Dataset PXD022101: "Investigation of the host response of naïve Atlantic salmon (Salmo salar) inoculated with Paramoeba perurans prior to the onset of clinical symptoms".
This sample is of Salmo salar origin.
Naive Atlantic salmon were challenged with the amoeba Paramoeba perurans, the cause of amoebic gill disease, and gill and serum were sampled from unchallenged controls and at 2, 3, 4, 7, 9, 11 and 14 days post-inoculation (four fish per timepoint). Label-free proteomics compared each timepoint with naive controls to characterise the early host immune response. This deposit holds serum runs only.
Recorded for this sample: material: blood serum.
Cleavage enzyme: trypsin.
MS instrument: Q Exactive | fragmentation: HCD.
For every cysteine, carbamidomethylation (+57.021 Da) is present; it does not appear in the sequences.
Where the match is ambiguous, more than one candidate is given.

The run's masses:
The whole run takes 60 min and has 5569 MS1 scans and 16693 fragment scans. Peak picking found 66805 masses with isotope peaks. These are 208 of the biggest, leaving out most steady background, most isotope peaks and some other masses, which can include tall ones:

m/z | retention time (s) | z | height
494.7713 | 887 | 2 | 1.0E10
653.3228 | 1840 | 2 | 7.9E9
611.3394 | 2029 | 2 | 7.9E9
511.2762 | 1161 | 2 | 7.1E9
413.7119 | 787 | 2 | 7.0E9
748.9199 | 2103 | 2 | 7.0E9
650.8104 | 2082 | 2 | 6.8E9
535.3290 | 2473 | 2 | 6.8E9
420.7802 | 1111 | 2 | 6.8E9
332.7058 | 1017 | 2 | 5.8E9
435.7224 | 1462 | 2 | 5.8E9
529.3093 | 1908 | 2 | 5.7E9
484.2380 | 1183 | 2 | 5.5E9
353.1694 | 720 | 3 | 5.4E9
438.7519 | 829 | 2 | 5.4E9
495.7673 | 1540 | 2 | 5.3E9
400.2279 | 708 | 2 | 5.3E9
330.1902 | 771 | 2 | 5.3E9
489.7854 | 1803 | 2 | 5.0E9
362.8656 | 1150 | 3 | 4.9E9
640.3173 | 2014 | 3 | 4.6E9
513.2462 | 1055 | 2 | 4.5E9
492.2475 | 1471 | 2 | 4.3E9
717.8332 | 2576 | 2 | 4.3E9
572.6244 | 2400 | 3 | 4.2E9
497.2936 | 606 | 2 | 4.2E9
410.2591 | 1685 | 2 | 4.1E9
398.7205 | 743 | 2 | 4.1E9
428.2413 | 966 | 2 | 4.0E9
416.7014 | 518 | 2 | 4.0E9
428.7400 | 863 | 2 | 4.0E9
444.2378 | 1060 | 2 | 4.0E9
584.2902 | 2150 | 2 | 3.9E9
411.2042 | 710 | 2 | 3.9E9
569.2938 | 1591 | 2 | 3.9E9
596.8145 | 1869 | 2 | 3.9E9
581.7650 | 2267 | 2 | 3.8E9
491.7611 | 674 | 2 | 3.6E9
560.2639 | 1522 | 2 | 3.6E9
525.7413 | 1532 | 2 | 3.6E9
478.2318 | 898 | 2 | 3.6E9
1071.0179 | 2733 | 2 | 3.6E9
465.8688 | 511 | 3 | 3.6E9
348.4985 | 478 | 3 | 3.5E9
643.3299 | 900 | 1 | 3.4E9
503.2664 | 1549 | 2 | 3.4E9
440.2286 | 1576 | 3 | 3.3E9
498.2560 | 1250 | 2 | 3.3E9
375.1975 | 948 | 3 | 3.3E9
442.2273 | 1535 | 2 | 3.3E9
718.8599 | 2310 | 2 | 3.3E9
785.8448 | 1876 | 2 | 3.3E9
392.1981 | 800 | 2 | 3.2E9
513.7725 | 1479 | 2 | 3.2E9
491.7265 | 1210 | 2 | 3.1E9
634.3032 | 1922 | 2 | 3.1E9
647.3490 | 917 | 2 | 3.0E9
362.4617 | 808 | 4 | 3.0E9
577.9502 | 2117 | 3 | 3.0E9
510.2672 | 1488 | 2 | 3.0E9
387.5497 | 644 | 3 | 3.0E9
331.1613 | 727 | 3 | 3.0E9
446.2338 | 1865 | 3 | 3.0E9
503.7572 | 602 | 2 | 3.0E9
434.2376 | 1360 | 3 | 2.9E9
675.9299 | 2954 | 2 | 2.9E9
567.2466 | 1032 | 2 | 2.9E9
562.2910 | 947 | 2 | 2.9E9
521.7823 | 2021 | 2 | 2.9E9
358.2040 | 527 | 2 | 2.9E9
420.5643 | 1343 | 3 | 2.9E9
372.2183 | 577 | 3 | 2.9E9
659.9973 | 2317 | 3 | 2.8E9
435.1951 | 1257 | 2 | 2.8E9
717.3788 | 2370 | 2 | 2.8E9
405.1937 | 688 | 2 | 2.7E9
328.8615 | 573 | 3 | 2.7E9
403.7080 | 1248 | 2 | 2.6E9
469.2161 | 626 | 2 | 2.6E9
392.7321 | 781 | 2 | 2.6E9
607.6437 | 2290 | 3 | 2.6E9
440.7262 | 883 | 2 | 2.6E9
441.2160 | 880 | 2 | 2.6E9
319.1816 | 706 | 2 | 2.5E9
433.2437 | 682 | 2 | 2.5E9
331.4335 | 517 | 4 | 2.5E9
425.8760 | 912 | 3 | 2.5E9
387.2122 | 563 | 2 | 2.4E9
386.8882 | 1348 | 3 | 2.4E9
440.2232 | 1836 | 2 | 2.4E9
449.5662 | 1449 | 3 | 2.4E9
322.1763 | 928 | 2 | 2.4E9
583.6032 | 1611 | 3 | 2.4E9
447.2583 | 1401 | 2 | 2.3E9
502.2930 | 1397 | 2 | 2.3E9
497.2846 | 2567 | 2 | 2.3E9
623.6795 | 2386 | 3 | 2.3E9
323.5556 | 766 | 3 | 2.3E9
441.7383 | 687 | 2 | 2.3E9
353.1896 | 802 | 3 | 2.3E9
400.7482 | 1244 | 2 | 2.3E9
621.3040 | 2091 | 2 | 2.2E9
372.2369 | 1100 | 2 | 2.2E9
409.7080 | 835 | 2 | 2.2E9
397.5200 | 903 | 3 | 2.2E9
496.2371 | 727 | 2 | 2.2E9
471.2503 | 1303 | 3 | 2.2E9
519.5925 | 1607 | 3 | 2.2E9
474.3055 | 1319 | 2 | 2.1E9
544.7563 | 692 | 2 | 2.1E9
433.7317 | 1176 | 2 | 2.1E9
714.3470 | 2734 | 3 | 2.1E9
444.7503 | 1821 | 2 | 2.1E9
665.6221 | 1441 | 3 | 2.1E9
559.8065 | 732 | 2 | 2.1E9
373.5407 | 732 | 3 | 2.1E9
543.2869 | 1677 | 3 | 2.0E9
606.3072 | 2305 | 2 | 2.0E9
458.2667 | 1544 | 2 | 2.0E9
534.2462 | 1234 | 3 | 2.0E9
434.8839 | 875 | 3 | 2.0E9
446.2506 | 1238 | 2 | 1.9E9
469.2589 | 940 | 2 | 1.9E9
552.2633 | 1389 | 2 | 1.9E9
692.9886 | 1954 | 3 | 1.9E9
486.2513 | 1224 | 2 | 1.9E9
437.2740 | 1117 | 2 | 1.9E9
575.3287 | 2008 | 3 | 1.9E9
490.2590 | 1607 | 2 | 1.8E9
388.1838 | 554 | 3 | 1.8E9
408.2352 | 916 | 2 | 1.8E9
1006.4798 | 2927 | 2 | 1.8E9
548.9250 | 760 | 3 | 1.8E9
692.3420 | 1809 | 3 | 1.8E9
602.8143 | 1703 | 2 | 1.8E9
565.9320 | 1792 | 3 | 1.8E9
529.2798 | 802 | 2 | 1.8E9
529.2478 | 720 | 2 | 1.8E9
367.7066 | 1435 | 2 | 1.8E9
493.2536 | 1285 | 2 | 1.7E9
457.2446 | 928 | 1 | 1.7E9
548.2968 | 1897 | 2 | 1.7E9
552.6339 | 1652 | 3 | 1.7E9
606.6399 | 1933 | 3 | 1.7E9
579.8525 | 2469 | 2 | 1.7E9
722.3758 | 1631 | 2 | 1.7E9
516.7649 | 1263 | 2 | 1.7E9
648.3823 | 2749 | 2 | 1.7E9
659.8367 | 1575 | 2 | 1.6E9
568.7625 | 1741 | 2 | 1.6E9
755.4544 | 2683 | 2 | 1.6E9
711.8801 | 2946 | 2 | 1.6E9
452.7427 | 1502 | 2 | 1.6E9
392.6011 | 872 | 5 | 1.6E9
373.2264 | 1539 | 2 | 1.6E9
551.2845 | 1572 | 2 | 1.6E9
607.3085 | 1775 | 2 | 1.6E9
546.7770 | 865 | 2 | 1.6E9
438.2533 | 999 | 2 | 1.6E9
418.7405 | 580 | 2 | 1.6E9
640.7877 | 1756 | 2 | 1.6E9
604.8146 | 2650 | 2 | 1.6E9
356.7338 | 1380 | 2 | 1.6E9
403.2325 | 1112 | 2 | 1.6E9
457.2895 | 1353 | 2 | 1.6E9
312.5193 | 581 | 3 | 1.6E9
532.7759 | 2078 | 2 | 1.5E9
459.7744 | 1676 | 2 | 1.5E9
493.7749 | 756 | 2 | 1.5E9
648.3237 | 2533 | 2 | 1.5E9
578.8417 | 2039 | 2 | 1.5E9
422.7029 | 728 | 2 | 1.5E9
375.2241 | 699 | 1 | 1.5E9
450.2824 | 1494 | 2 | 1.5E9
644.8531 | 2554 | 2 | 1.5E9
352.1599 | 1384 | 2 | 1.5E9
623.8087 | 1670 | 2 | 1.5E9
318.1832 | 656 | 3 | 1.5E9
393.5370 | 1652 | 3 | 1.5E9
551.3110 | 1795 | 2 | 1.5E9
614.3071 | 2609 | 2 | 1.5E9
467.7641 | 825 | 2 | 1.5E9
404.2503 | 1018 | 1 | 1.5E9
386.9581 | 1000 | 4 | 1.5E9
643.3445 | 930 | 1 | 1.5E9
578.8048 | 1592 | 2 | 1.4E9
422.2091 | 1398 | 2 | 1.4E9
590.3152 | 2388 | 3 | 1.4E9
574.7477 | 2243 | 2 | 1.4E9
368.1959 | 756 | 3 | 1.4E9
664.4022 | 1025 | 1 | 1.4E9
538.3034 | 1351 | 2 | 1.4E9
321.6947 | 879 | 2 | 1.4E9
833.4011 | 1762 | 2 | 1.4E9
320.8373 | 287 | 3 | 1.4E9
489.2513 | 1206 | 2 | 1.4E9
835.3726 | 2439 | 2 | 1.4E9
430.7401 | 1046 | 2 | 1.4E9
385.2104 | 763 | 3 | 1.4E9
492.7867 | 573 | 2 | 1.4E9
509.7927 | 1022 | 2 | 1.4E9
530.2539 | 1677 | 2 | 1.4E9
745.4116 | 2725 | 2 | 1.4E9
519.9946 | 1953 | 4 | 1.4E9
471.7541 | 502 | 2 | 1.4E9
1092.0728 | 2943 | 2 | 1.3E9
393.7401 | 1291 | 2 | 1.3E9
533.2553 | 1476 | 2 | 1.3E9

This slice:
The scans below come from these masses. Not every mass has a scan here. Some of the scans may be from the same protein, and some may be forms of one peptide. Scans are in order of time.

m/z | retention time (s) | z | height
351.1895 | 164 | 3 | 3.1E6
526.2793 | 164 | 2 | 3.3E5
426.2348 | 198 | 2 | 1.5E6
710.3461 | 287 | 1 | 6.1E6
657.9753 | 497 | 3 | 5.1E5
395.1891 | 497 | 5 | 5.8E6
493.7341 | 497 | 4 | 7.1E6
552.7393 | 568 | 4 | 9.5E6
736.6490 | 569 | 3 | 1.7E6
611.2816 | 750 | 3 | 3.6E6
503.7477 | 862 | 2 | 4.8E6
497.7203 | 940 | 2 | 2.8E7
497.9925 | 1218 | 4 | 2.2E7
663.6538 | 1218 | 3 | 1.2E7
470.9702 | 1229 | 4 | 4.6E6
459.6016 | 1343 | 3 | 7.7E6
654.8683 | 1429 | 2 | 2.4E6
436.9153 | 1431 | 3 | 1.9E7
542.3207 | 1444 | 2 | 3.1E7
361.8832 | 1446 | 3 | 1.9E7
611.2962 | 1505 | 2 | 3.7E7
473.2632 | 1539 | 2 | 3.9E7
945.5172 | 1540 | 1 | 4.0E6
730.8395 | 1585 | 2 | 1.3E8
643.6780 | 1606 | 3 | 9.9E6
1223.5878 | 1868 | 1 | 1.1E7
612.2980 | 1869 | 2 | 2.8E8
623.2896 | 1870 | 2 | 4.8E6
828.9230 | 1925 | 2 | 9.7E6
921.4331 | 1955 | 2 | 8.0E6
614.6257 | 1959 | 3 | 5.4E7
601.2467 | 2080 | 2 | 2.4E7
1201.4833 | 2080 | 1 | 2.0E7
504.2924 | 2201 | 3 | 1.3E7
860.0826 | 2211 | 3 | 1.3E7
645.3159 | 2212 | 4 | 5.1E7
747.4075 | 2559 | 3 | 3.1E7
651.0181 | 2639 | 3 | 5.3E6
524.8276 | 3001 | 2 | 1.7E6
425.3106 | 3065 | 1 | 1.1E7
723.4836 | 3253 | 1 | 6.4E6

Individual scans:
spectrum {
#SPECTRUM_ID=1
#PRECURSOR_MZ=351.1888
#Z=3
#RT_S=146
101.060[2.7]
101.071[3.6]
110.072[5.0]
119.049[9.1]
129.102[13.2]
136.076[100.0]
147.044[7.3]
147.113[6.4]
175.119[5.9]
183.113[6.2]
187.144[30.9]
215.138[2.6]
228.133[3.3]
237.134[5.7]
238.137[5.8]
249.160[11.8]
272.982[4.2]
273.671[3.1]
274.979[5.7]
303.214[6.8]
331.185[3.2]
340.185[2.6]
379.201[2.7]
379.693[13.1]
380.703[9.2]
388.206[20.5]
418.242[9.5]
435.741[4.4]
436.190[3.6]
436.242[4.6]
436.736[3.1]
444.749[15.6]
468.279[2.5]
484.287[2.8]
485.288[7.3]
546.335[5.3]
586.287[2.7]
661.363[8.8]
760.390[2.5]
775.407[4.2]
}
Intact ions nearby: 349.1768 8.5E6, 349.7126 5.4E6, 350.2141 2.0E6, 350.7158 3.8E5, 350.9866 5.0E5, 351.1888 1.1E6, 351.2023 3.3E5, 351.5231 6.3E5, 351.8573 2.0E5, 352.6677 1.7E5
Sequence: YLNDKDRK
ID confidence: 0.99
Alternatives: none
Annotated peaks:
* 129.102 = y(1)-H2O
* 136.076 = Y immonium
* 147.113 = y(1)
* 228.133 = int. LN
* 249.160 = a(2)
* 273.671 = y(4)²⁺
* 303.214 = y(2)
* 331.185 = y(5)²⁺
* 379.201 = y(6)-H2O²⁺
* 379.693 = y(6)-NH3²⁺
* 388.206 = y(6)²⁺
* 418.242 = y(3)
* 435.741 = y(7)-H2O²⁺
* 436.242 = y(7)-H2O²⁺ 13C
* 444.749 = y(7)²⁺
* 546.335 = y(4)
* 661.363 = y(5)
* 775.407 = y(6)

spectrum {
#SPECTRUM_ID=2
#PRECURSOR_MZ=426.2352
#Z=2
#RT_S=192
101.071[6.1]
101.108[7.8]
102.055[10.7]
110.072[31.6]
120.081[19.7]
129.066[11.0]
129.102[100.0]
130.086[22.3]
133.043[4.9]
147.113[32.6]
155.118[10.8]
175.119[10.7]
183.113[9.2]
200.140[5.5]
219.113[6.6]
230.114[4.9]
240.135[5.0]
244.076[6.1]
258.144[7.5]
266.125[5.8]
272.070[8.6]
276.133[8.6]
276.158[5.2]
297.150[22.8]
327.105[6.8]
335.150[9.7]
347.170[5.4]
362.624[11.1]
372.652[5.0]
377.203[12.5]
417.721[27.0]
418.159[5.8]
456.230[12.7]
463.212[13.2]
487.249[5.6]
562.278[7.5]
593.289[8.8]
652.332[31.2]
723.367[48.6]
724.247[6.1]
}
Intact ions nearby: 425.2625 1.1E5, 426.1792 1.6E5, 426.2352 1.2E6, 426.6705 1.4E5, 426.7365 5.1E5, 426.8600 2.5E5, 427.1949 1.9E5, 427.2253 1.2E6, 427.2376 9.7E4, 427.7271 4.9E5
Sequence: KAFQTEK
ID confidence: 0.99
Alternatives: none
Annotated peaks:
* 101.071 = Q immonium
* 101.108 = a(1)
* 102.055 = E immonium
* 120.081 = F immonium
* 129.102 = y(1)-H2O
* 130.086 = y(1)-NH3
* 147.113 = y(1)
* 183.113 = b(2)-NH3
* 200.140 = b(2)
* 219.113 = int. AF
* 230.114 = int. QT
* 258.144 = y(2)-H2O
* 276.133 = int. FQ
* 276.158 = y(2)
* 347.170 = int. AFQ
* 377.203 = y(3)
* 417.721 = prec-NH3²⁺
* 487.249 = y(4)-H2O
* 652.332 = y(5)
* 723.367 = y(6)

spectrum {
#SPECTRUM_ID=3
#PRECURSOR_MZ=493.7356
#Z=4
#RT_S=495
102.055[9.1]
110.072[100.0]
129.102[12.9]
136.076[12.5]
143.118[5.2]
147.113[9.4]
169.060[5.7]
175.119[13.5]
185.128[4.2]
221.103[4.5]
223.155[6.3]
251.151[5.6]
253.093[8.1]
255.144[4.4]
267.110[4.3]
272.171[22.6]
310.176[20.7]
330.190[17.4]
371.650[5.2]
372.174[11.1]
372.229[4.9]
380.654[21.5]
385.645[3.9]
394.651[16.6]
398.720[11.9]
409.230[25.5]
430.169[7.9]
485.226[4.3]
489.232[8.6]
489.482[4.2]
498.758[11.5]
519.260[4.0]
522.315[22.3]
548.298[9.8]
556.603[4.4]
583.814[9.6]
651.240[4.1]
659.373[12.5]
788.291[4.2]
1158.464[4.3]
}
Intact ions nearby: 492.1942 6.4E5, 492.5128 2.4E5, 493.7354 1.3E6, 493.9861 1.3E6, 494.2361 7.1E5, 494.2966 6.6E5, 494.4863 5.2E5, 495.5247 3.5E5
Sequence: EGTEHDHAVAEHHIHPR
ID confidence: 0.99
Alternatives: none
Annotated peaks:
* 102.055 = a(1)
* 110.072 = H immonium
* 169.060 = b(2)-H2O
* 175.119 = y(1)
* 223.155 = int. HI-CO
* 251.151 = int. HI
* 253.093 = int. HD
* 255.144 = y(2)-NH3
* 267.110 = int. EH
* 272.171 = y(2)
* 330.190 = y(5)²⁺
* 394.651 = b(7)-H2O²⁺
* 398.720 = y(6)²⁺
* 409.230 = y(3)
* 430.169 = b(8)-H2O²⁺
* 489.232 = prec-H2O⁴⁺
* 489.482 = prec-NH3⁴⁺
* 498.758 = y(8)²⁺
* 519.260 = y(13)³⁺
* 522.315 = y(4)
* 548.298 = y(9)²⁺
* 583.814 = y(10)²⁺
* 651.240 = b(6)-H2O
* 659.373 = y(5)
* 788.291 = b(7)-H2O

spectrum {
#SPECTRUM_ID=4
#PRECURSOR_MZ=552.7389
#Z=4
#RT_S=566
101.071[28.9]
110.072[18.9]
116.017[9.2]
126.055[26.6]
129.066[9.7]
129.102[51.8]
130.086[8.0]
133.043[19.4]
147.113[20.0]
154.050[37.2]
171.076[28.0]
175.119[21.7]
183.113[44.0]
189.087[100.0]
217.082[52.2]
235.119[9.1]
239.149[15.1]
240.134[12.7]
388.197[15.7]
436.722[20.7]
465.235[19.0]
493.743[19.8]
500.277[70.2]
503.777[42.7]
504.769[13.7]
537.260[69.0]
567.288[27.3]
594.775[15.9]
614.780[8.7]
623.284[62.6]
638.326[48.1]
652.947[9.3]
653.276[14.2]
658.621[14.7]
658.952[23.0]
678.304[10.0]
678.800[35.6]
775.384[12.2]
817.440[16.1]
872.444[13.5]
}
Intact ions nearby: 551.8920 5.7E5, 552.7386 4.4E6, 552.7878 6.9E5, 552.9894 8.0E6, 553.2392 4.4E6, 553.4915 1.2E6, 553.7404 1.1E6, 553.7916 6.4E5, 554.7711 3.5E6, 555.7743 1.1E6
Sequence: SEQKDSCQGDSGGPHATQYR
ID confidence: 0.99
Alternatives: none
Annotated peaks:
* 101.071 = Q immonium
* 110.072 = H immonium
* 133.043 = C(cam) immonium
* 175.119 = y(1)
* 189.087 = a(2)
* 217.082 = b(2)
* 235.119 = int. PH
* 388.197 = y(6)²⁺
* 436.722 = y(7)²⁺
* 465.235 = y(8)²⁺
* 493.743 = y(9)²⁺
* 537.260 = y(10)²⁺
* 567.288 = y(4)
* 594.775 = y(11)²⁺
* 623.284 = y(12)²⁺
* 638.326 = y(5)
* 678.304 = y(13)-H2O²⁺
* 678.800 = y(13)-NH3²⁺
* 775.384 = y(6)
* 872.444 = y(7)

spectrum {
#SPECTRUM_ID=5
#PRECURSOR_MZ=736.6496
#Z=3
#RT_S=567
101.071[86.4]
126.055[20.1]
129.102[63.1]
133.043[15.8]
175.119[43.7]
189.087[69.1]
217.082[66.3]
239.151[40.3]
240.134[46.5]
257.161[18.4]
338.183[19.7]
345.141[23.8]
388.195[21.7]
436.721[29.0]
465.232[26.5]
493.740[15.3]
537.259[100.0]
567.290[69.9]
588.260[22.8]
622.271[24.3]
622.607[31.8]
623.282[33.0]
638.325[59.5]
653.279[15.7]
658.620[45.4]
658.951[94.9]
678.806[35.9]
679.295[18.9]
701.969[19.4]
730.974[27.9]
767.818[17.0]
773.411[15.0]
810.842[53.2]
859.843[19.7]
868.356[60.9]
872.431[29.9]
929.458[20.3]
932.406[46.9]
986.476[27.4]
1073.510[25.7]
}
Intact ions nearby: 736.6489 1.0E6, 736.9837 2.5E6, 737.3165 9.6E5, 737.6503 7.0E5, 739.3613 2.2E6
The same neutral mass as scan 4, at another charge and at about the same time. Shared peaks include scan 4's y(5), y(6)²⁺, y(7), y(7)²⁺, y(8)²⁺, y(9)²⁺, y(10)²⁺ and y(12)²⁺.
Sequence: SEQKDSCQGDSGGPHATQYR
ID confidence: 0.99
Alternatives: none
Annotated peaks:
* 101.071 = Q immonium
* 133.043 = C(cam) immonium
* 175.119 = y(1)
* 189.087 = a(2)
* 217.082 = b(2)
* 257.161 = int. QK
* 338.183 = y(2)
* 345.141 = b(3)
* 388.195 = y(6)²⁺
* 436.721 = y(7)²⁺
* 465.232 = y(8)²⁺
* 493.740 = y(9)²⁺
* 537.259 = y(10)²⁺
* 567.290 = y(4)
* 588.260 = b(5)
* 623.282 = y(12)²⁺
* 638.325 = y(5)
* 678.806 = y(13)-NH3²⁺
* 730.974 = prec-NH3³⁺
* 810.842 = y(15)²⁺
* 859.843 = y(16)-NH3²⁺
* 868.356 = y(16)²⁺
* 872.431 = y(7)
* 929.458 = y(8)
* 932.406 = y(17)²⁺
* 986.476 = y(9)
* 1073.510 = y(10)

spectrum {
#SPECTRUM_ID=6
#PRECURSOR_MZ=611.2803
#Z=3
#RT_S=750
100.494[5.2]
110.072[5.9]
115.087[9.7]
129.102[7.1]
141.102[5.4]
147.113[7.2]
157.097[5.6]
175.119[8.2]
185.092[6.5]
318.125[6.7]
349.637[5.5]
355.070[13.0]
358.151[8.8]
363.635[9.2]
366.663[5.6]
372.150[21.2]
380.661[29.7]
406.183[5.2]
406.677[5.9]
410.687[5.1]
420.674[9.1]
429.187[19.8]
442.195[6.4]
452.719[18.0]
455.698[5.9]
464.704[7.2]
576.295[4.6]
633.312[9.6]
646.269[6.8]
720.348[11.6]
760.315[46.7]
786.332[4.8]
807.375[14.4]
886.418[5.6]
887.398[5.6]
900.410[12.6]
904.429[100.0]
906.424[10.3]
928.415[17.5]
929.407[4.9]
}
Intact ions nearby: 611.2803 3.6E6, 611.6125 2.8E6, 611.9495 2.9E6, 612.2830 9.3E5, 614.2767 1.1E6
Sequence: SRQCNNPAPSSGGIACR
ID confidence: 0.99
Alternatives: none
Annotated peaks:
* 157.097 = int. PS-CO
* 175.119 = y(1)
* 185.092 = int. PS
* 318.125 = y(2)-NH3
* 372.150 = b(6)-NH3²⁺
* 380.661 = b(6)²⁺
* 406.183 = y(3)
* 420.674 = b(7)-NH3²⁺
* 429.187 = b(7)²⁺
* 452.719 = y(9)²⁺
* 455.698 = b(8)-H2O²⁺
* 464.704 = b(8)²⁺
* 576.295 = y(5)
* 633.312 = y(6)
* 646.269 = b(5)
* 720.348 = y(7)
* 760.315 = b(6)
* 786.332 = y(15)-NH3²⁺
* 807.375 = y(8)
* 886.418 = y(9)-H2O
* 887.398 = y(9)-NH3
* 900.410 = a(8)
* 904.429 = y(9)
* 928.415 = b(8)

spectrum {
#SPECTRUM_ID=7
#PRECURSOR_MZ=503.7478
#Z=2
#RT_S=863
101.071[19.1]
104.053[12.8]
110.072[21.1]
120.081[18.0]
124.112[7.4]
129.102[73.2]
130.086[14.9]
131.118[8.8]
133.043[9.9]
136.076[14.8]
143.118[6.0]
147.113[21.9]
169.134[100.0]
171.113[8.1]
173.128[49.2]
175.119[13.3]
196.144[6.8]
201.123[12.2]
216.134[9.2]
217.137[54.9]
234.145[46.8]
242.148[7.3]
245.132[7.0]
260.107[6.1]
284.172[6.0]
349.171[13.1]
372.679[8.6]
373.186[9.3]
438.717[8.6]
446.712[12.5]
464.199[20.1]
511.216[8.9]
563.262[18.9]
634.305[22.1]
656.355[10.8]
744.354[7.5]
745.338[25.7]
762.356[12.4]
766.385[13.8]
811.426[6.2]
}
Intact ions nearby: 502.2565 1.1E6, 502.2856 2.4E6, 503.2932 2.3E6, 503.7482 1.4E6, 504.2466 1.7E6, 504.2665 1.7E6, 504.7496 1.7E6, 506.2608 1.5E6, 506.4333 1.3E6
Sequence: LMQAVDDSK
ID confidence: 0.99
Alternatives: none
Annotated peaks:
* 101.071 = Q immonium
* 104.053 = M immonium
* 129.102 = y(1)-H2O
* 130.086 = y(1)-NH3
* 143.118 = int. AV-CO
* 147.113 = y(1)
* 171.113 = int. AV
* 216.134 = y(2)-H2O
* 217.137 = a(2)
* 234.145 = y(2)
* 245.132 = b(2)
* 260.107 = int. MQ
* 349.171 = y(3)
* 372.679 = y(7)-H2O²⁺
* 373.186 = b(3)
* 464.199 = y(4)
* 563.262 = y(5)
* 634.305 = y(6)
* 744.354 = y(7)-H2O
* 745.338 = y(7)-NH3
* 762.356 = y(7)

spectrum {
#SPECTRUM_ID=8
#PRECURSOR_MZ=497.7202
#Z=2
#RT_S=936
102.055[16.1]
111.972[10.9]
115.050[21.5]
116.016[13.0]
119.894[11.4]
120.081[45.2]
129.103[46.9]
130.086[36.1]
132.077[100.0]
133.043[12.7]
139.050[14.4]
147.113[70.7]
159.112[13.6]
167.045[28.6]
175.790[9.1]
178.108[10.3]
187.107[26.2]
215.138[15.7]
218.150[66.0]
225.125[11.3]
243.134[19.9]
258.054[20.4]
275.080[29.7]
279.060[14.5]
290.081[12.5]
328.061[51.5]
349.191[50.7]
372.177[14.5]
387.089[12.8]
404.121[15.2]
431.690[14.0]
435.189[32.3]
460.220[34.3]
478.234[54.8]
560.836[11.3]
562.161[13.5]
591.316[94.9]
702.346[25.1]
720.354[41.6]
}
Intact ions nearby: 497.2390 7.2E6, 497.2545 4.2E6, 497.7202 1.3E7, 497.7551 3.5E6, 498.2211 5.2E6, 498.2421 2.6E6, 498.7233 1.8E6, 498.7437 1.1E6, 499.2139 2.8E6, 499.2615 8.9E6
Sequence: NCEIEMAK
ID confidence: 0.99
Alternatives: none
Annotated peaks:
* 102.055 = E immonium
* 129.103 = y(1)-H2O
* 130.086 = y(1)-NH3
* 133.043 = C(cam) immonium
* 147.113 = y(1)
* 215.138 = int. EI-CO
* 218.150 = y(2)
* 225.125 = int. EI-H2O
* 243.134 = int. EI
* 258.054 = b(2)-NH3
* 275.080 = b(2)
* 290.081 = int. CE
* 349.191 = y(3)
* 372.177 = int. EIE
* 404.121 = b(3)
* 431.690 = y(7)-H2O²⁺
* 460.220 = y(4)-H2O
* 478.234 = y(4)
* 591.316 = y(5)
* 702.346 = y(6)-H2O
* 720.354 = y(6)

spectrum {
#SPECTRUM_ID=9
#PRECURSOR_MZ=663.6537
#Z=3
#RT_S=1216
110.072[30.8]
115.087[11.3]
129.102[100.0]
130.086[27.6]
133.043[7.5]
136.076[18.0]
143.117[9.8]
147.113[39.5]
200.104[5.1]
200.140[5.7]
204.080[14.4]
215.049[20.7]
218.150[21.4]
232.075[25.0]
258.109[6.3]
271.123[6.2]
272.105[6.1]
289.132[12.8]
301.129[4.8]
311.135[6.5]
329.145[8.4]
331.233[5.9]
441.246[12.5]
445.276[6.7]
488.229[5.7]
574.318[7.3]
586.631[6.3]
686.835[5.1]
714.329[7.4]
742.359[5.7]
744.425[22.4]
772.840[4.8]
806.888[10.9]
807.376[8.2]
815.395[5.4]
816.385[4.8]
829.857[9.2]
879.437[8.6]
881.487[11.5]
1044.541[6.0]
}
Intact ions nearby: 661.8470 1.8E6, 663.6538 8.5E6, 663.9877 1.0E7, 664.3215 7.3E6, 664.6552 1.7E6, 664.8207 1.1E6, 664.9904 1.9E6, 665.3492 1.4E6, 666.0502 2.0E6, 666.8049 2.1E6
Sequence: ACKQEAQEYHGIENLAK
ID confidence: 0.99
Alternatives: none
Annotated peaks:
* 110.072 = H immonium
* 129.102 = y(1)-H2O
* 130.086 = y(1)-NH3
* 133.043 = C(cam) immonium
* 136.076 = Y immonium
* 147.113 = y(1)
* 200.104 = int. AQ
* 200.140 = y(2)-H2O
* 204.080 = a(2)
* 218.150 = y(2)
* 232.075 = b(2)
* 258.109 = int. QE
* 289.132 = int. CK
* 301.129 = int. YH
* 311.135 = int. QEA-H2O
* 329.145 = int. QEA
* 331.233 = y(3)
* 441.246 = y(8)²⁺
* 445.276 = y(4)
* 488.229 = b(4)
* 574.318 = y(5)
* 586.631 = y(15)³⁺
* 686.835 = y(12)²⁺
* 742.359 = y(13)-H2O²⁺
* 744.425 = y(7)
* 772.840 = b(13)²⁺
* 806.888 = y(14)-NH3²⁺
* 815.395 = y(14)²⁺
* 829.857 = b(14)²⁺
* 879.437 = y(15)²⁺
* 881.487 = y(8)
* 1044.541 = y(9)

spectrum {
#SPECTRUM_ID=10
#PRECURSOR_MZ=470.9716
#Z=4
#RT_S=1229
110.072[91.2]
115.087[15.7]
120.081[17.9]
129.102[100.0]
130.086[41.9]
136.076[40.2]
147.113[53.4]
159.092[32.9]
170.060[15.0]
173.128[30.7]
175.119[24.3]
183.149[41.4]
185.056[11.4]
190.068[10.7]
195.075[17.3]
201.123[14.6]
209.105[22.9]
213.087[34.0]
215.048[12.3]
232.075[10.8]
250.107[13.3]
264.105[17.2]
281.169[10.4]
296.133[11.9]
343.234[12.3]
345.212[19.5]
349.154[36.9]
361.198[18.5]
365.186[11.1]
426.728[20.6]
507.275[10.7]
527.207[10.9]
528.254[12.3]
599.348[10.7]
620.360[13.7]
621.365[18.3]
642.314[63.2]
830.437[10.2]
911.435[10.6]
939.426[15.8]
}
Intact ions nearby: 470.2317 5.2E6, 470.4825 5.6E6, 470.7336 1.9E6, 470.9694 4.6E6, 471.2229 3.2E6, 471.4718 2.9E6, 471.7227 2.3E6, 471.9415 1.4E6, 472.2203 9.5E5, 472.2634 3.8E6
Sequence: ACGTHAPYMRPMYPTK
ID confidence: 0.90
Alternatives: none
Annotated peaks:
* 110.072 = H immonium
* 129.102 = y(1)-H2O
* 130.086 = y(1)-NH3
* 136.076 = Y immonium
* 147.113 = y(1)
* 232.075 = b(2)
* 264.105 = b(5)²⁺
* 296.133 = int. GTH
* 345.212 = y(3)
* 527.207 = b(5)
* 642.314 = y(10)²⁺

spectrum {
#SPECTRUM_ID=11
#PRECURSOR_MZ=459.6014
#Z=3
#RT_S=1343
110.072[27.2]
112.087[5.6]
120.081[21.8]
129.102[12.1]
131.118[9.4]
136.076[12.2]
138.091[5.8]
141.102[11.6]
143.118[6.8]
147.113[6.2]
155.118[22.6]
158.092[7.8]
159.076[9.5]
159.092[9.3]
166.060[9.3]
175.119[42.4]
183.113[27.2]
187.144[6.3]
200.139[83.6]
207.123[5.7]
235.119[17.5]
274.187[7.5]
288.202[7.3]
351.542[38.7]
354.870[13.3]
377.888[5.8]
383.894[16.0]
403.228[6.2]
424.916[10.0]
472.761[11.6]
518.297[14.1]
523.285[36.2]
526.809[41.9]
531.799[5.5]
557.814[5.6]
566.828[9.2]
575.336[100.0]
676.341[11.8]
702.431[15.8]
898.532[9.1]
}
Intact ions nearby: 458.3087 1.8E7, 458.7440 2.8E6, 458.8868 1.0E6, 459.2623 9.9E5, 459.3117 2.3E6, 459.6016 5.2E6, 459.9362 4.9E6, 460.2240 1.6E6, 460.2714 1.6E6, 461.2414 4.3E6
Sequence: NLPHGRPAVLFR
ID confidence: 0.90
Alternatives: none
Annotated peaks:
* 110.072 = H immonium
* 112.087 = R-NH3 immonium
* 120.081 = F immonium
* 158.092 = y(1)-NH3
* 175.119 = y(1)
* 200.139 = a(2)
* 207.123 = int. PH-CO
* 235.119 = int. PH
* 351.542 = y(9)³⁺
* 383.894 = y(10)³⁺
* 518.297 = y(9)-NH3²⁺
* 526.809 = y(9)²⁺
* 566.828 = y(10)-NH3²⁺
* 575.336 = y(10)²⁺
* 702.431 = y(6)
* 898.532 = y(8)-NH3

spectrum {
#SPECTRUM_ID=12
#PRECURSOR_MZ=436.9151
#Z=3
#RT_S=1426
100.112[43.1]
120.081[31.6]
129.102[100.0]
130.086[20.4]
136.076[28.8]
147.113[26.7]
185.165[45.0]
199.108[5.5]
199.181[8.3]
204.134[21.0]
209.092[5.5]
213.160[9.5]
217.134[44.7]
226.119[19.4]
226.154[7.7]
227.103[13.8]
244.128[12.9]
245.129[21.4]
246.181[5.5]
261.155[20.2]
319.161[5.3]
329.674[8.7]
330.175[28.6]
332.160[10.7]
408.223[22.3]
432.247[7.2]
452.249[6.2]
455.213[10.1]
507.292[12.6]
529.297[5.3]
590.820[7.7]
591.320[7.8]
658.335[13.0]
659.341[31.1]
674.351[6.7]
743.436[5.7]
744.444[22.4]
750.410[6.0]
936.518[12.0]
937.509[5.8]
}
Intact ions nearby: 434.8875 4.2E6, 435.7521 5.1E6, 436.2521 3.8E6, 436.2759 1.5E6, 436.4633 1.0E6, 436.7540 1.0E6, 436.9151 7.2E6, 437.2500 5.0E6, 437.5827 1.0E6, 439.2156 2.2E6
Sequence: KPFSVDKVFNK
ID confidence: 0.99
Alternatives: none
Annotated peaks:
* 120.081 = F immonium
* 129.102 = y(1)-H2O
* 130.086 = y(1)-NH3
* 147.113 = y(1)
* 226.154 = b(2)
* 244.128 = y(2)-NH3
* 261.155 = y(2)
* 332.160 = int. PFS
* 408.223 = y(3)
* 507.292 = y(4)
* 590.820 = y(10)²⁺
* 591.320 = y(10)²⁺ 13C
* 674.351 = b(6)
* 750.410 = y(6)
* 936.518 = y(8)

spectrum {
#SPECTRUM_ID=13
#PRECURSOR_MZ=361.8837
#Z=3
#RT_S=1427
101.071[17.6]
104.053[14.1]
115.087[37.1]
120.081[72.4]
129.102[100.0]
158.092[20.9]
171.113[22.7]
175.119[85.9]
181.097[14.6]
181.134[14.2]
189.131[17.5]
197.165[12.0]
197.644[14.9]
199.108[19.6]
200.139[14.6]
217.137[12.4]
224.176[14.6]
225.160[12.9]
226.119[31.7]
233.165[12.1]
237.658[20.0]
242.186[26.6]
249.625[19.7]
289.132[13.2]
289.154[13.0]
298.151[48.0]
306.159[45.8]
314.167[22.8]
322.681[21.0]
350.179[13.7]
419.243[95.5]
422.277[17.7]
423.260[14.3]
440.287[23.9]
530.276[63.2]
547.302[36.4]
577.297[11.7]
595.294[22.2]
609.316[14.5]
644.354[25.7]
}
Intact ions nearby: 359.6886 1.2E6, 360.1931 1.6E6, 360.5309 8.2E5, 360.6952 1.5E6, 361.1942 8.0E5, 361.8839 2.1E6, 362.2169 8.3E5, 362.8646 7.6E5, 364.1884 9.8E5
Sequence: KLPTPQLMR
ID confidence: 0.99
Alternatives: none
Annotated peaks:
* 101.071 = Q immonium
* 104.053 = M immonium
* 158.092 = y(1)-NH3
* 171.113 = int. PT-CO
* 175.119 = y(1)
* 181.097 = int. PT-H2O
* 199.108 = int. PT
* 224.176 = b(2)-H2O
* 225.160 = b(2)-NH3
* 226.119 = int. PQ
* 242.186 = b(2)
* 289.132 = y(2)-NH3
* 306.159 = y(2)
* 314.167 = y(5)-NH3²⁺
* 322.681 = y(5)²⁺
* 419.243 = y(3)
* 422.277 = b(4)-H2O
* 423.260 = b(4)-NH3
* 440.287 = b(4)
* 530.276 = y(4)-NH3
* 547.302 = y(4)
* 644.354 = y(5)

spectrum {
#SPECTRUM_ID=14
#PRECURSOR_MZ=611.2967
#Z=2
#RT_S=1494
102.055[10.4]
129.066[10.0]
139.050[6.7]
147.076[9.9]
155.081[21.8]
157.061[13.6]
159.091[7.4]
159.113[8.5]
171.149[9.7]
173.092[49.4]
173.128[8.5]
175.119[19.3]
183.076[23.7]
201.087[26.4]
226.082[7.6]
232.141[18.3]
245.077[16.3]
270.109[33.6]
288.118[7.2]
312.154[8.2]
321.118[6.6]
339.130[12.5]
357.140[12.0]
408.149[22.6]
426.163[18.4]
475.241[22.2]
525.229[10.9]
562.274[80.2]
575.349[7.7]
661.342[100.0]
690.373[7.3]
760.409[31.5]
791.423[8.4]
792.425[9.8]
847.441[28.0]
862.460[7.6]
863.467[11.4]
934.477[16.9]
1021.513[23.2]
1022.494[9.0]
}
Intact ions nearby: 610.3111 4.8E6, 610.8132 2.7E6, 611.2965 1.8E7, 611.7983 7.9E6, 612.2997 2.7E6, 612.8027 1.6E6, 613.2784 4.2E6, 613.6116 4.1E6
Sequence: EASSSVVSGWGR
ID confidence: 0.99
Alternatives: none
Annotated peaks:
* 102.055 = a(1)
* 159.091 = W immonium
* 173.092 = a(2)
* 175.119 = y(1)
* 183.076 = b(2)-H2O
* 201.087 = b(2)
* 232.141 = y(2)
* 270.109 = b(3)-H2O
* 288.118 = b(3)
* 357.140 = b(4)-H2O
* 475.241 = y(4)
* 562.274 = y(5)
* 661.342 = y(6)
* 760.409 = y(7)
* 847.441 = y(8)
* 934.477 = y(9)
* 1021.513 = y(10)

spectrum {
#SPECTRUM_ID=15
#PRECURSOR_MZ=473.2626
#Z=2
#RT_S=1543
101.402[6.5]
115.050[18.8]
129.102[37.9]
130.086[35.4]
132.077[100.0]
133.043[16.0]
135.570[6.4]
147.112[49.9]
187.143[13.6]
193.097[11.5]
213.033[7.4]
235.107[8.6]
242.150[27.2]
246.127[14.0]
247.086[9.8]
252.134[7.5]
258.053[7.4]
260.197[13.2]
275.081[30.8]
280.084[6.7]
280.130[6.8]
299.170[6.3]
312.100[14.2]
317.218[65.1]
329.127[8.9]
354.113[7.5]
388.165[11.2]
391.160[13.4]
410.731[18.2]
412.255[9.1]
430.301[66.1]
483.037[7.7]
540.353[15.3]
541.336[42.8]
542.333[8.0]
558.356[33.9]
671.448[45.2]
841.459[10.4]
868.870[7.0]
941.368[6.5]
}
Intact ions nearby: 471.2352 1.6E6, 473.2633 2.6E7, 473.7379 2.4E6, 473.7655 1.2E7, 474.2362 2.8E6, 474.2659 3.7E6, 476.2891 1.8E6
Sequence: NCLQIGLK
ID confidence: 0.99
Alternatives: none
Annotated peaks:
* 129.102 = y(1)-H2O
* 130.086 = y(1)-NH3
* 133.043 = C(cam) immonium
* 147.112 = y(1)
* 242.150 = int. LQ
* 247.086 = a(2)
* 258.053 = b(2)-NH3
* 260.197 = y(2)
* 275.081 = b(2)
* 299.170 = int. QIG
* 317.218 = y(3)
* 388.165 = b(3)
* 412.255 = int. LQIG
* 430.301 = y(4)
* 541.336 = y(5)-NH3
* 558.356 = y(5)
* 671.448 = y(6)

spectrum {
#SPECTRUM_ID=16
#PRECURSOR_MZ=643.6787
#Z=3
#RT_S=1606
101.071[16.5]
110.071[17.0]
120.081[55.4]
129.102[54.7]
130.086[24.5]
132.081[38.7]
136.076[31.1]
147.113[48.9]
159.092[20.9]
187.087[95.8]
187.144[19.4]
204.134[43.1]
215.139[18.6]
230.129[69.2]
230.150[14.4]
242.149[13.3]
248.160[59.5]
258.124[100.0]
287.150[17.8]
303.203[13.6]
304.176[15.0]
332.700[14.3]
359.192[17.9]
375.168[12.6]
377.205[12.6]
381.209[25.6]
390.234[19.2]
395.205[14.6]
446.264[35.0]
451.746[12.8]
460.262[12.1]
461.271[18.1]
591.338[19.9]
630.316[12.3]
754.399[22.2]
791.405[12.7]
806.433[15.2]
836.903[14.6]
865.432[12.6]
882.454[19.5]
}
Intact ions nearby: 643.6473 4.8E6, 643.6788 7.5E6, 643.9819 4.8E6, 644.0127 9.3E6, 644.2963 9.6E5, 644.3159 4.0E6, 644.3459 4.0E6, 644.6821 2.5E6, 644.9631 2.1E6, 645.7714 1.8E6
Sequence: FRKPYNLQQYTLETK
ID confidence: 0.99
Alternatives: none
Annotated peaks:
* 101.071 = Q immonium
* 120.081 = F immonium
* 129.102 = y(1)-H2O
* 130.086 = y(1)-NH3
* 136.076 = Y immonium
* 147.113 = y(1)
* 230.150 = y(2)-H2O
* 248.160 = y(2)
* 287.150 = b(2)-NH3
* 304.176 = b(2)
* 359.192 = y(3)-H2O
* 375.168 = int. PYN
* 377.205 = y(3)
* 395.205 = b(6)-NH3²⁺
* 451.746 = b(7)-NH3²⁺
* 460.262 = b(7)²⁺
* 591.338 = y(5)
* 754.399 = y(6)
* 806.433 = b(6)
* 865.432 = y(7)-NH3
* 882.454 = y(7)
Further peaks fit a co-eluting peptide: AWLASHQQTDGCIASVGK, 3+, precursor 643.65. Ions: y(2) 204.134, b(2) 258.124, y(3) 303.203, y(4) 390.234, y(5) 461.271, y(8) 791.405

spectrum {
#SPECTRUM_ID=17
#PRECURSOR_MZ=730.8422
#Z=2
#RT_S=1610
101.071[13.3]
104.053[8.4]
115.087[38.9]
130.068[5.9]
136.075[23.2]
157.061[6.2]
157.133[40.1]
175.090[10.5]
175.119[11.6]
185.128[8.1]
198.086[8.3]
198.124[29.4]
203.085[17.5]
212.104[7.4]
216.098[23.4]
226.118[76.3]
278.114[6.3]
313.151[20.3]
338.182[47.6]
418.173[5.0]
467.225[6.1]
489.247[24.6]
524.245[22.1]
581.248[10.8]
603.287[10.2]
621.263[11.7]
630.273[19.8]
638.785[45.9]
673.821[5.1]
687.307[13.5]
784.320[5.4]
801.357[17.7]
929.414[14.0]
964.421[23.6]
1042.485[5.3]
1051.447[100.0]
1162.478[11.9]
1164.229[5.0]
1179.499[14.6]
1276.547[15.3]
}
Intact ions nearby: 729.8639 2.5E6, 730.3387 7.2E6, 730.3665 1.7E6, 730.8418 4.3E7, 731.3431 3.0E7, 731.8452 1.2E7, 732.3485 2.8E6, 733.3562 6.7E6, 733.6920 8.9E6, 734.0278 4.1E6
Sequence: ALPQSYNYGEYR
ID confidence: 0.99
Alternatives: none
Annotated peaks:
* 101.071 = Q immonium
* 136.075 = Y immonium
* 157.133 = a(2)
* 175.119 = y(1)
* 185.128 = b(2)
* 198.086 = int. QS-H2O
* 198.124 = int. PQ-CO
* 216.098 = int. QS
* 226.118 = int. PQ
* 278.114 = int. YN
* 313.151 = int. PQS
* 338.182 = y(2)
* 467.225 = y(3)
* 524.245 = y(4)
* 581.248 = y(9)-H2O²⁺
* 630.273 = y(10)-NH3²⁺
* 638.785 = y(10)²⁺
* 687.307 = y(5)
* 784.320 = y(6)-NH3
* 801.357 = y(6)
* 964.421 = y(7)
* 1051.447 = y(8)
* 1162.478 = y(9)-NH3
* 1179.499 = y(9)
* 1276.547 = y(10)
Further peaks fit a co-eluting peptide: MASQIYYNPNMK, 2+, precursor 730.34. Ions: b(2) 203.085, b(4) 418.173, y(4) 489.247, y(5) 603.287, y(7) 929.414

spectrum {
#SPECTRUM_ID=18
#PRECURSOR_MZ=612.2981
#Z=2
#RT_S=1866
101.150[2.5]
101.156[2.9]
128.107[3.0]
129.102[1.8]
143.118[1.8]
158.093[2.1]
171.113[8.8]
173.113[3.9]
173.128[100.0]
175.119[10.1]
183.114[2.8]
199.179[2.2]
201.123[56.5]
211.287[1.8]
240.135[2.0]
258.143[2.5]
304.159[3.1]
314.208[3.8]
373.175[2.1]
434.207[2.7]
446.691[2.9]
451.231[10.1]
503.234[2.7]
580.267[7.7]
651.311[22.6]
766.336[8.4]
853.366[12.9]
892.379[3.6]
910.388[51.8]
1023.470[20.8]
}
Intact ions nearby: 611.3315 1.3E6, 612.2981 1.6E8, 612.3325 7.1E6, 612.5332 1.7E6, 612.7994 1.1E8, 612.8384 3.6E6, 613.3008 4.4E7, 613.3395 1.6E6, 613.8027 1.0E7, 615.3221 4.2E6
Sequence: SLLGSDAEFER
ID confidence: 0.99
Alternatives: none
Annotated peaks:
* 143.118 = int. LG-CO
* 158.093 = y(1)-NH3
* 171.113 = int. LG
* 173.128 = a(2)
* 175.119 = y(1)
* 183.114 = b(2)-H2O
* 201.123 = b(2)
* 240.135 = int. LGS-H2O
* 258.143 = int. LGS
* 304.159 = y(2)
* 314.208 = b(3)
* 434.207 = y(3)-NH3
* 446.691 = y(8)-H2O²⁺
* 451.231 = y(3)
* 503.234 = y(9)-H2O²⁺
* 580.267 = y(4)
* 651.311 = y(5)
* 766.336 = y(6)
* 853.366 = y(7)
* 892.379 = y(8)-H2O
* 910.388 = y(8)
* 1023.470 = y(9)

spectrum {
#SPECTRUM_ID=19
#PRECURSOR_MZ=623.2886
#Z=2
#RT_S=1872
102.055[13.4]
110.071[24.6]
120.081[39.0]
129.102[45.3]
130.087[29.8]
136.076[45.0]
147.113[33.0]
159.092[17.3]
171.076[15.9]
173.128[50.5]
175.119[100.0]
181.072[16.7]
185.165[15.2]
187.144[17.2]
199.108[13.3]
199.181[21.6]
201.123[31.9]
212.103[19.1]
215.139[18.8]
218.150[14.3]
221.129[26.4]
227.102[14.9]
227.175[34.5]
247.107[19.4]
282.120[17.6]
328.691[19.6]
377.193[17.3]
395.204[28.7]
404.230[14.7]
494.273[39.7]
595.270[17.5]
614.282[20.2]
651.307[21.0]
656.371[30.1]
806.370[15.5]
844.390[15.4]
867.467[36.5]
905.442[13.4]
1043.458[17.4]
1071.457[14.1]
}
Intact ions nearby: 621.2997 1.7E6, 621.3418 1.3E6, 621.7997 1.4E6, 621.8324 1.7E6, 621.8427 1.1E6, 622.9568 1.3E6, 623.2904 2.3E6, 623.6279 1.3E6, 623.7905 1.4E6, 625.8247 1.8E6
Sequence: no peptide assigned

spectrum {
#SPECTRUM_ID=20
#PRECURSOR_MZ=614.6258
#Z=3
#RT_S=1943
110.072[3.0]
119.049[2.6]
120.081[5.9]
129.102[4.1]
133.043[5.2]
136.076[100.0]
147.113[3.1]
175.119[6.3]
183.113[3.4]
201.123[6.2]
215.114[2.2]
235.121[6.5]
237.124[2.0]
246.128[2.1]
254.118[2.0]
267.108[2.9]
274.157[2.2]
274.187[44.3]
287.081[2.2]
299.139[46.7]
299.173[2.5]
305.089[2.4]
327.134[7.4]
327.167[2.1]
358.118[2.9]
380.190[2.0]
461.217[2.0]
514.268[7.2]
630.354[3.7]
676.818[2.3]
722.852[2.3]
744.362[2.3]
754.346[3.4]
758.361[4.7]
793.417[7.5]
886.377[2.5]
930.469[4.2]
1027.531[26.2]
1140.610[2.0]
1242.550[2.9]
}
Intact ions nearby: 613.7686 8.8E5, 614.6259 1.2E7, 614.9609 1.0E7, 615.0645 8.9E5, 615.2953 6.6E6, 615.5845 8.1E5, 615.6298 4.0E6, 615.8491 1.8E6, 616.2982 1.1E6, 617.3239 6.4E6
Sequence: YYAGSCLPHYIQDVR
ID confidence: 0.99
Alternatives: none
Annotated peaks:
* 110.072 = H immonium
* 133.043 = C(cam) immonium
* 136.076 = Y immonium
* 175.119 = y(1)
* 274.187 = y(2)
* 287.081 = int. GSC-H2O
* 299.139 = a(2)
* 305.089 = int. GSC
* 327.134 = b(2)
* 514.268 = y(8)²⁺
* 630.354 = y(5)
* 722.852 = y(12)²⁺
* 754.346 = int. PHYIQD
* 758.361 = y(13)²⁺
* 793.417 = y(6)
* 930.469 = y(7)
* 1027.531 = y(8)
* 1140.610 = y(9)

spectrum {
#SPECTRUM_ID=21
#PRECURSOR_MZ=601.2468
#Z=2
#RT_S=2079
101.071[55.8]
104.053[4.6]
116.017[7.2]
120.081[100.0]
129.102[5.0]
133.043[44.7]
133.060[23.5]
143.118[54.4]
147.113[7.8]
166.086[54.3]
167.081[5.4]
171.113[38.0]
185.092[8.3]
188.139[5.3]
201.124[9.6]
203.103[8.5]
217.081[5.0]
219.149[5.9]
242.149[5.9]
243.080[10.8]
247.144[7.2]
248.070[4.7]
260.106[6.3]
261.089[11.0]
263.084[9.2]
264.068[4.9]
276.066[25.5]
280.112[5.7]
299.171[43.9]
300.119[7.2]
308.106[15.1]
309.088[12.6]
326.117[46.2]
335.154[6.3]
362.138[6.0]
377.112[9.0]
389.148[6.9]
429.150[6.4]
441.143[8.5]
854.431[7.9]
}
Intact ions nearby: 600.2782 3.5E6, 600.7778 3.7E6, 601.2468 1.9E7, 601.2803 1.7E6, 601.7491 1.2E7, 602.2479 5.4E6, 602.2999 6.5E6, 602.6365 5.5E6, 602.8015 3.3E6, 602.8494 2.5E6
Sequence: GLQMETTDCF
ID confidence: 0.99
Alternatives: none
Annotated peaks:
* 101.071 = Q immonium
* 104.053 = M immonium
* 120.081 = F immonium
* 133.043 = C(cam) immonium
* 143.118 = a(2)
* 166.086 = y(1)
* 171.113 = b(2)
* 185.092 = int. TT-H2O
* 203.103 = int. TT
* 217.081 = int. TD
* 242.149 = int. LQ
* 243.080 = int. ME-H2O
* 248.070 = int. DC-CO
* 260.106 = int. QM
* 261.089 = int. ME
* 276.066 = int. DC
* 299.171 = b(3)
* 308.106 = y(2)-H2O
* 326.117 = y(2)
* 362.138 = int. MET
* 377.112 = int. TDC
* 389.148 = int. QME
* 441.143 = y(3)

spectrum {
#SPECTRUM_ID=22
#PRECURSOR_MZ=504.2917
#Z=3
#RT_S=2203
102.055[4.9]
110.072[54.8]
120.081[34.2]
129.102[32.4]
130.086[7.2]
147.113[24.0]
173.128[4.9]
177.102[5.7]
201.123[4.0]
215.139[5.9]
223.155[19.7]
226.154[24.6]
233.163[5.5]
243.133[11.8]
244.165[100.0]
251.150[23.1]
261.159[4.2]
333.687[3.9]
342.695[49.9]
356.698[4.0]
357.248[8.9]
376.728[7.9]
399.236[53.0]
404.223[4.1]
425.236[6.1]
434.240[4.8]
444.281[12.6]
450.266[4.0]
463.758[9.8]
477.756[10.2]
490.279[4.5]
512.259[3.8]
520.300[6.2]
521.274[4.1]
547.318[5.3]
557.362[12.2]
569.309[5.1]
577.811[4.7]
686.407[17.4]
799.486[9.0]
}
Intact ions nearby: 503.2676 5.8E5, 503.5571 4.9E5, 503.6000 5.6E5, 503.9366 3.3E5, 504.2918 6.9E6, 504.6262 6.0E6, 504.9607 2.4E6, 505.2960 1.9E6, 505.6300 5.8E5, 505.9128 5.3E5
Sequence: HLKEGFLELSLPK
ID confidence: 0.99
Alternatives: none
Annotated peaks:
* 102.055 = E immonium
* 110.072 = H immonium
* 120.081 = F immonium
* 129.102 = y(1)-H2O
* 130.086 = y(1)-NH3
* 147.113 = y(1)
* 173.128 = int. LS-CO
* 201.123 = int. LS
* 215.139 = int. LE-CO
* 223.155 = a(2)
* 226.154 = y(2)-H2O
* 233.163 = int. FL-CO
* 243.133 = int. LE
* 244.165 = y(2)
* 251.150 = b(2)
* 261.159 = int. FL
* 357.248 = y(3)
* 404.223 = b(7)-H2O²⁺
* 444.281 = y(4)
* 477.756 = b(8)²⁺
* 490.279 = b(4)-H2O
* 557.362 = y(5)
* 577.811 = b(10)²⁺
* 686.407 = y(6)
* 799.486 = y(7)

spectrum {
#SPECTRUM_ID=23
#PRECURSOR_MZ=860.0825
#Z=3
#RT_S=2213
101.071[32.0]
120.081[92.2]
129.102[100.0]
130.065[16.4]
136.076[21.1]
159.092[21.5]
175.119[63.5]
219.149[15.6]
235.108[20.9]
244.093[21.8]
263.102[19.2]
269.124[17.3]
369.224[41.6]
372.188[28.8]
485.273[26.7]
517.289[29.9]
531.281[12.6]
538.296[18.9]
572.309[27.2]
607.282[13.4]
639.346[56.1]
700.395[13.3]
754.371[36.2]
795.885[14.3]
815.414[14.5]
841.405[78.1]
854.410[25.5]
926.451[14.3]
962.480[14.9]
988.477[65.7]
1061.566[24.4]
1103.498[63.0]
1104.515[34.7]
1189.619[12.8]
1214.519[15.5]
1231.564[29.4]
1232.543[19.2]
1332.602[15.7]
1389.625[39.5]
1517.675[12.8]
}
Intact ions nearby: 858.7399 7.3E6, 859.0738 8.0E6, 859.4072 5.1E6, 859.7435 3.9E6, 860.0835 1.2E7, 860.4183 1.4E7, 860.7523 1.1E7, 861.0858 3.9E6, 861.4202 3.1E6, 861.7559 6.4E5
Sequence: KGADLSKDFVQGTQDFSDTSYIR
ID confidence: 0.99
Alternatives: none
Annotated peaks:
* 101.071 = Q immonium
* 120.081 = b(3)-H2O²⁺
* 136.076 = Y immonium
* 175.119 = y(1)
* 235.108 = int. FS
* 244.093 = int. QD
* 263.102 = int. DF
* 372.188 = b(4)
* 485.273 = b(5)
* 531.281 = b(10)²⁺
* 538.296 = y(4)
* 572.309 = b(6)
* 607.282 = y(10)-H2O²⁺
* 639.346 = y(5)
* 700.395 = b(7)
* 754.371 = y(6)
* 795.885 = b(15)²⁺
* 815.414 = b(8)
* 841.405 = y(7)
* 854.410 = prec-NH3³⁺
* 962.480 = b(9)
* 988.477 = y(8)
* 1061.566 = b(10)
* 1103.498 = y(9)
* 1189.619 = b(11)
* 1214.519 = y(10)-NH3
* 1231.564 = y(10)
* 1332.602 = y(11)
* 1389.625 = y(12)
* 1517.675 = y(13)

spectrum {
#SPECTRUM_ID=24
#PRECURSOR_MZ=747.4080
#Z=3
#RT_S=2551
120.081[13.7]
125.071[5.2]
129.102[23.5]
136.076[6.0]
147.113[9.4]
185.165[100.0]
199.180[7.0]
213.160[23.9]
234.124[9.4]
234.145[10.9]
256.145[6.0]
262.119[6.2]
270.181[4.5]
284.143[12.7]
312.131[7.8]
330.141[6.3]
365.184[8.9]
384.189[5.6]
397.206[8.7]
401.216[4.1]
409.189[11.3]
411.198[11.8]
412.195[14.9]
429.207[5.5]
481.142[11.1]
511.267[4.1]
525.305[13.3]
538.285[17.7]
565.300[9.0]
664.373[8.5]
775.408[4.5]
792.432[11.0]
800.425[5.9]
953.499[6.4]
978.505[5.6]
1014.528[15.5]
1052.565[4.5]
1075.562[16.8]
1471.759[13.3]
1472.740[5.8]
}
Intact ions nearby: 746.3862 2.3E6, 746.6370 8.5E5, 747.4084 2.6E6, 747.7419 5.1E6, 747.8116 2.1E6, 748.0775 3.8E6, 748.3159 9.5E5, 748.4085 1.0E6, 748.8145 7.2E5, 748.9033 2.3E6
Sequence: IVGGNTVKPGEIPWQVSLMSK
ID confidence: 0.99
Alternatives: none
Annotated peaks:
* 129.102 = y(1)-H2O
* 147.113 = y(1)
* 185.165 = a(2)
* 213.160 = b(2)
* 234.145 = y(2)
* 270.181 = b(3)
* 330.141 = int. GGNT
* 365.184 = y(3)
* 397.206 = int. PGEI
* 412.195 = int. PWQ
* 511.267 = int. PWQV
* 538.285 = y(9)²⁺
* 565.300 = y(5)
* 664.373 = y(6)
* 775.408 = y(7)-NH3
* 792.432 = y(7)
* 800.425 = y(14)²⁺
* 978.505 = y(8)
* 1014.528 = y(19)²⁺
* 1052.565 = b(11)
* 1075.562 = y(9)
* 1471.759 = y(13)

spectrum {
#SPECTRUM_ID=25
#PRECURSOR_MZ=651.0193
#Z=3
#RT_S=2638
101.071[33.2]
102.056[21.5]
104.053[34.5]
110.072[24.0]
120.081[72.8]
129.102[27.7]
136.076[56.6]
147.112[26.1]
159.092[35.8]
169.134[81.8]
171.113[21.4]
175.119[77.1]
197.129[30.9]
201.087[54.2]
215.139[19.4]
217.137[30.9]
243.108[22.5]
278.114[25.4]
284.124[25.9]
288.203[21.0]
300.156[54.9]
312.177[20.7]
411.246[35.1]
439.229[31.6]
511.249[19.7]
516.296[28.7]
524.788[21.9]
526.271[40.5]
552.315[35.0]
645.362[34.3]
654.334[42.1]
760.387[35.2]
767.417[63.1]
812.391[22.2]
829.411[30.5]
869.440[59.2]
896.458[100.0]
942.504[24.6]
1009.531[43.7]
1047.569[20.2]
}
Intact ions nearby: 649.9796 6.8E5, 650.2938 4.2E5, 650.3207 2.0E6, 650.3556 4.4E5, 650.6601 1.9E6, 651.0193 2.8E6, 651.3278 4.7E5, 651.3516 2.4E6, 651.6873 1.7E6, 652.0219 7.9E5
Sequence: no peptide assigned

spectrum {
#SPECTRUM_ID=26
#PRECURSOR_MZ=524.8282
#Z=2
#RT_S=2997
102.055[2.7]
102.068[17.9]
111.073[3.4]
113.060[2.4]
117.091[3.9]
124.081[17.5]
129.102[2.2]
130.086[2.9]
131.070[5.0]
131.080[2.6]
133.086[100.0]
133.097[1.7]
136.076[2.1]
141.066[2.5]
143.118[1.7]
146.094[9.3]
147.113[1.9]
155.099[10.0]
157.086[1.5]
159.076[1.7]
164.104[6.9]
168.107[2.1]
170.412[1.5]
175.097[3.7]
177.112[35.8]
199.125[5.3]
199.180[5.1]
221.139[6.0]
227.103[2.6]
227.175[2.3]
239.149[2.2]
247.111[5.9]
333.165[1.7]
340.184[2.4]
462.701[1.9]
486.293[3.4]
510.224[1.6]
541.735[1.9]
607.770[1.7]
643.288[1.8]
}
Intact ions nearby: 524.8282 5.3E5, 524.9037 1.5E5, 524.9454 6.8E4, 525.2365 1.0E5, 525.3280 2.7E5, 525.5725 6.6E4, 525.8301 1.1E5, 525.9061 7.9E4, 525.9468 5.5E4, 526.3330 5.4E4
Sequence: unknown

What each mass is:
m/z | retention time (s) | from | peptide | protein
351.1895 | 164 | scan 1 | YLNDKDRK | ANGT
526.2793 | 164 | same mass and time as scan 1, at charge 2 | YLNDKDRK | ANGT
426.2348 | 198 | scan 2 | KAFQTEK | ANGT
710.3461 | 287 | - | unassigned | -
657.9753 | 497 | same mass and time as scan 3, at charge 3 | EGTEHDHAVAEHHIHPR | f9b
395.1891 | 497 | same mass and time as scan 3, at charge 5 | EGTEHDHAVAEHHIHPR | f9b
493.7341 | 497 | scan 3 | EGTEHDHAVAEHHIHPR | f9b
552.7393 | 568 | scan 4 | SEQKDSCQGDSGGPHATQYR | f9b
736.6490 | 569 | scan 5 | SEQKDSCQGDSGGPHATQYR | f9b
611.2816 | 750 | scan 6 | SRQCNNPAPSSGGIACR | c8b
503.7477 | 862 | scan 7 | LMQAVDDSK | LOW QUALITY PROTEIN: ectonucleotide pyrophosphatase/phosphodiesterase family member 2-like (A0ABM3D1C0)
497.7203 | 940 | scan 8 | NCEIEMAK | f9b
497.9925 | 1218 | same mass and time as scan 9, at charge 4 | ACKQEAQEYHGIENLAK | c8b
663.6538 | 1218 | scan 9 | ACKQEAQEYHGIENLAK | c8b
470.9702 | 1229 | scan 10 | ACGTHAPYMRPMYPTK | LOW QUALITY PROTEIN: ectonucleotide pyrophosphatase/phosphodiesterase family member 2-like (A0ABM3D1C0)
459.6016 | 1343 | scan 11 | NLPHGRPAVLFR | LOW QUALITY PROTEIN: ectonucleotide pyrophosphatase/phosphodiesterase family member 2-like (A0ABM3D1C0)
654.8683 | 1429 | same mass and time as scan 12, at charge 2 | KPFSVDKVFNK | ANGT
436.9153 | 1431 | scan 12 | KPFSVDKVFNK | ANGT
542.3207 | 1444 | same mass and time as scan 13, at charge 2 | KLPTPQLMR | c8b
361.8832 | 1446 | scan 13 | KLPTPQLMR | c8b
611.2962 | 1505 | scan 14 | EASSSVVSGWGR | f9b
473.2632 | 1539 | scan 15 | NCLQIGLK | c8b
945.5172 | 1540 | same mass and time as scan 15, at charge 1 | NCLQIGLK | c8b
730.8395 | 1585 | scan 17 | ALPQSYNYGEYR | c8b
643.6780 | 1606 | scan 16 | FRKPYNLQQYTLETK | c8b
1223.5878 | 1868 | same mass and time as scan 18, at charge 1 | SLLGSDAEFER | ANGT
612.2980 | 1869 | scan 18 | SLLGSDAEFER | ANGT
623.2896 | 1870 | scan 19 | unassigned | -
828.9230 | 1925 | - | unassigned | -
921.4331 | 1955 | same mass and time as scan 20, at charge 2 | YYAGSCLPHYIQDVR | c8b
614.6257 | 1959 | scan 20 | YYAGSCLPHYIQDVR | c8b
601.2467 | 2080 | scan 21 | GLQMETTDCF | c8b
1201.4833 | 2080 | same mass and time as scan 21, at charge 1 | GLQMETTDCF | c8b
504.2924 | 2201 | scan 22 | HLKEGFLELSLPK | ANGT
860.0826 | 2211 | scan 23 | KGADLSKDFVQGTQDFSDTSYIR | ANGT
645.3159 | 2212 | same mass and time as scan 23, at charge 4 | KGADLSKDFVQGTQDFSDTSYIR | ANGT
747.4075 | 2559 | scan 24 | IVGGNTVKPGEIPWQVSLMSK | f9b
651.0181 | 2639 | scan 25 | unassigned | -
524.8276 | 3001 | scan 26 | unassigned | -
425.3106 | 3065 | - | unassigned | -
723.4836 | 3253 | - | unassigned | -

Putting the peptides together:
- Scans 1, 2, 12, 18, 22 and 23: 6 peptides of Angiotensinogen (ANGT, B5X4A7). These scans cover residues 187-209, 262-268, 295-302, 345-357, 380-390 and 395-405 of its 459 residues.
- Scans 3, 4, 5, 8, 14 and 24: 5 peptides of Coagulation factor IX (f9b, A0A1S3RIB5). These scans cover residues 122-129, 276-296, 341-357, 401-412 and 455-474 of its 525 residues.
- Scans 6, 9, 13, 15, 16, 17, 20 and 21: 8 peptides of Complement component C8 beta chain (c8b, A0A1S3R506). These scans cover residues 812-828, 846-875, 974-985, 1028-1035, 1093-1101 and 1216-1242 of its 1242 residues.
- Scans 7, 10 and 11: 3 peptides of LOW QUALITY PROTEIN: ectonucleotide pyrophosphatase/phosphodiesterase family member 2-like (LOC106597885, A0ABM3D1C0). These scans cover residues 194-209 and 612-632 of its 887 residues.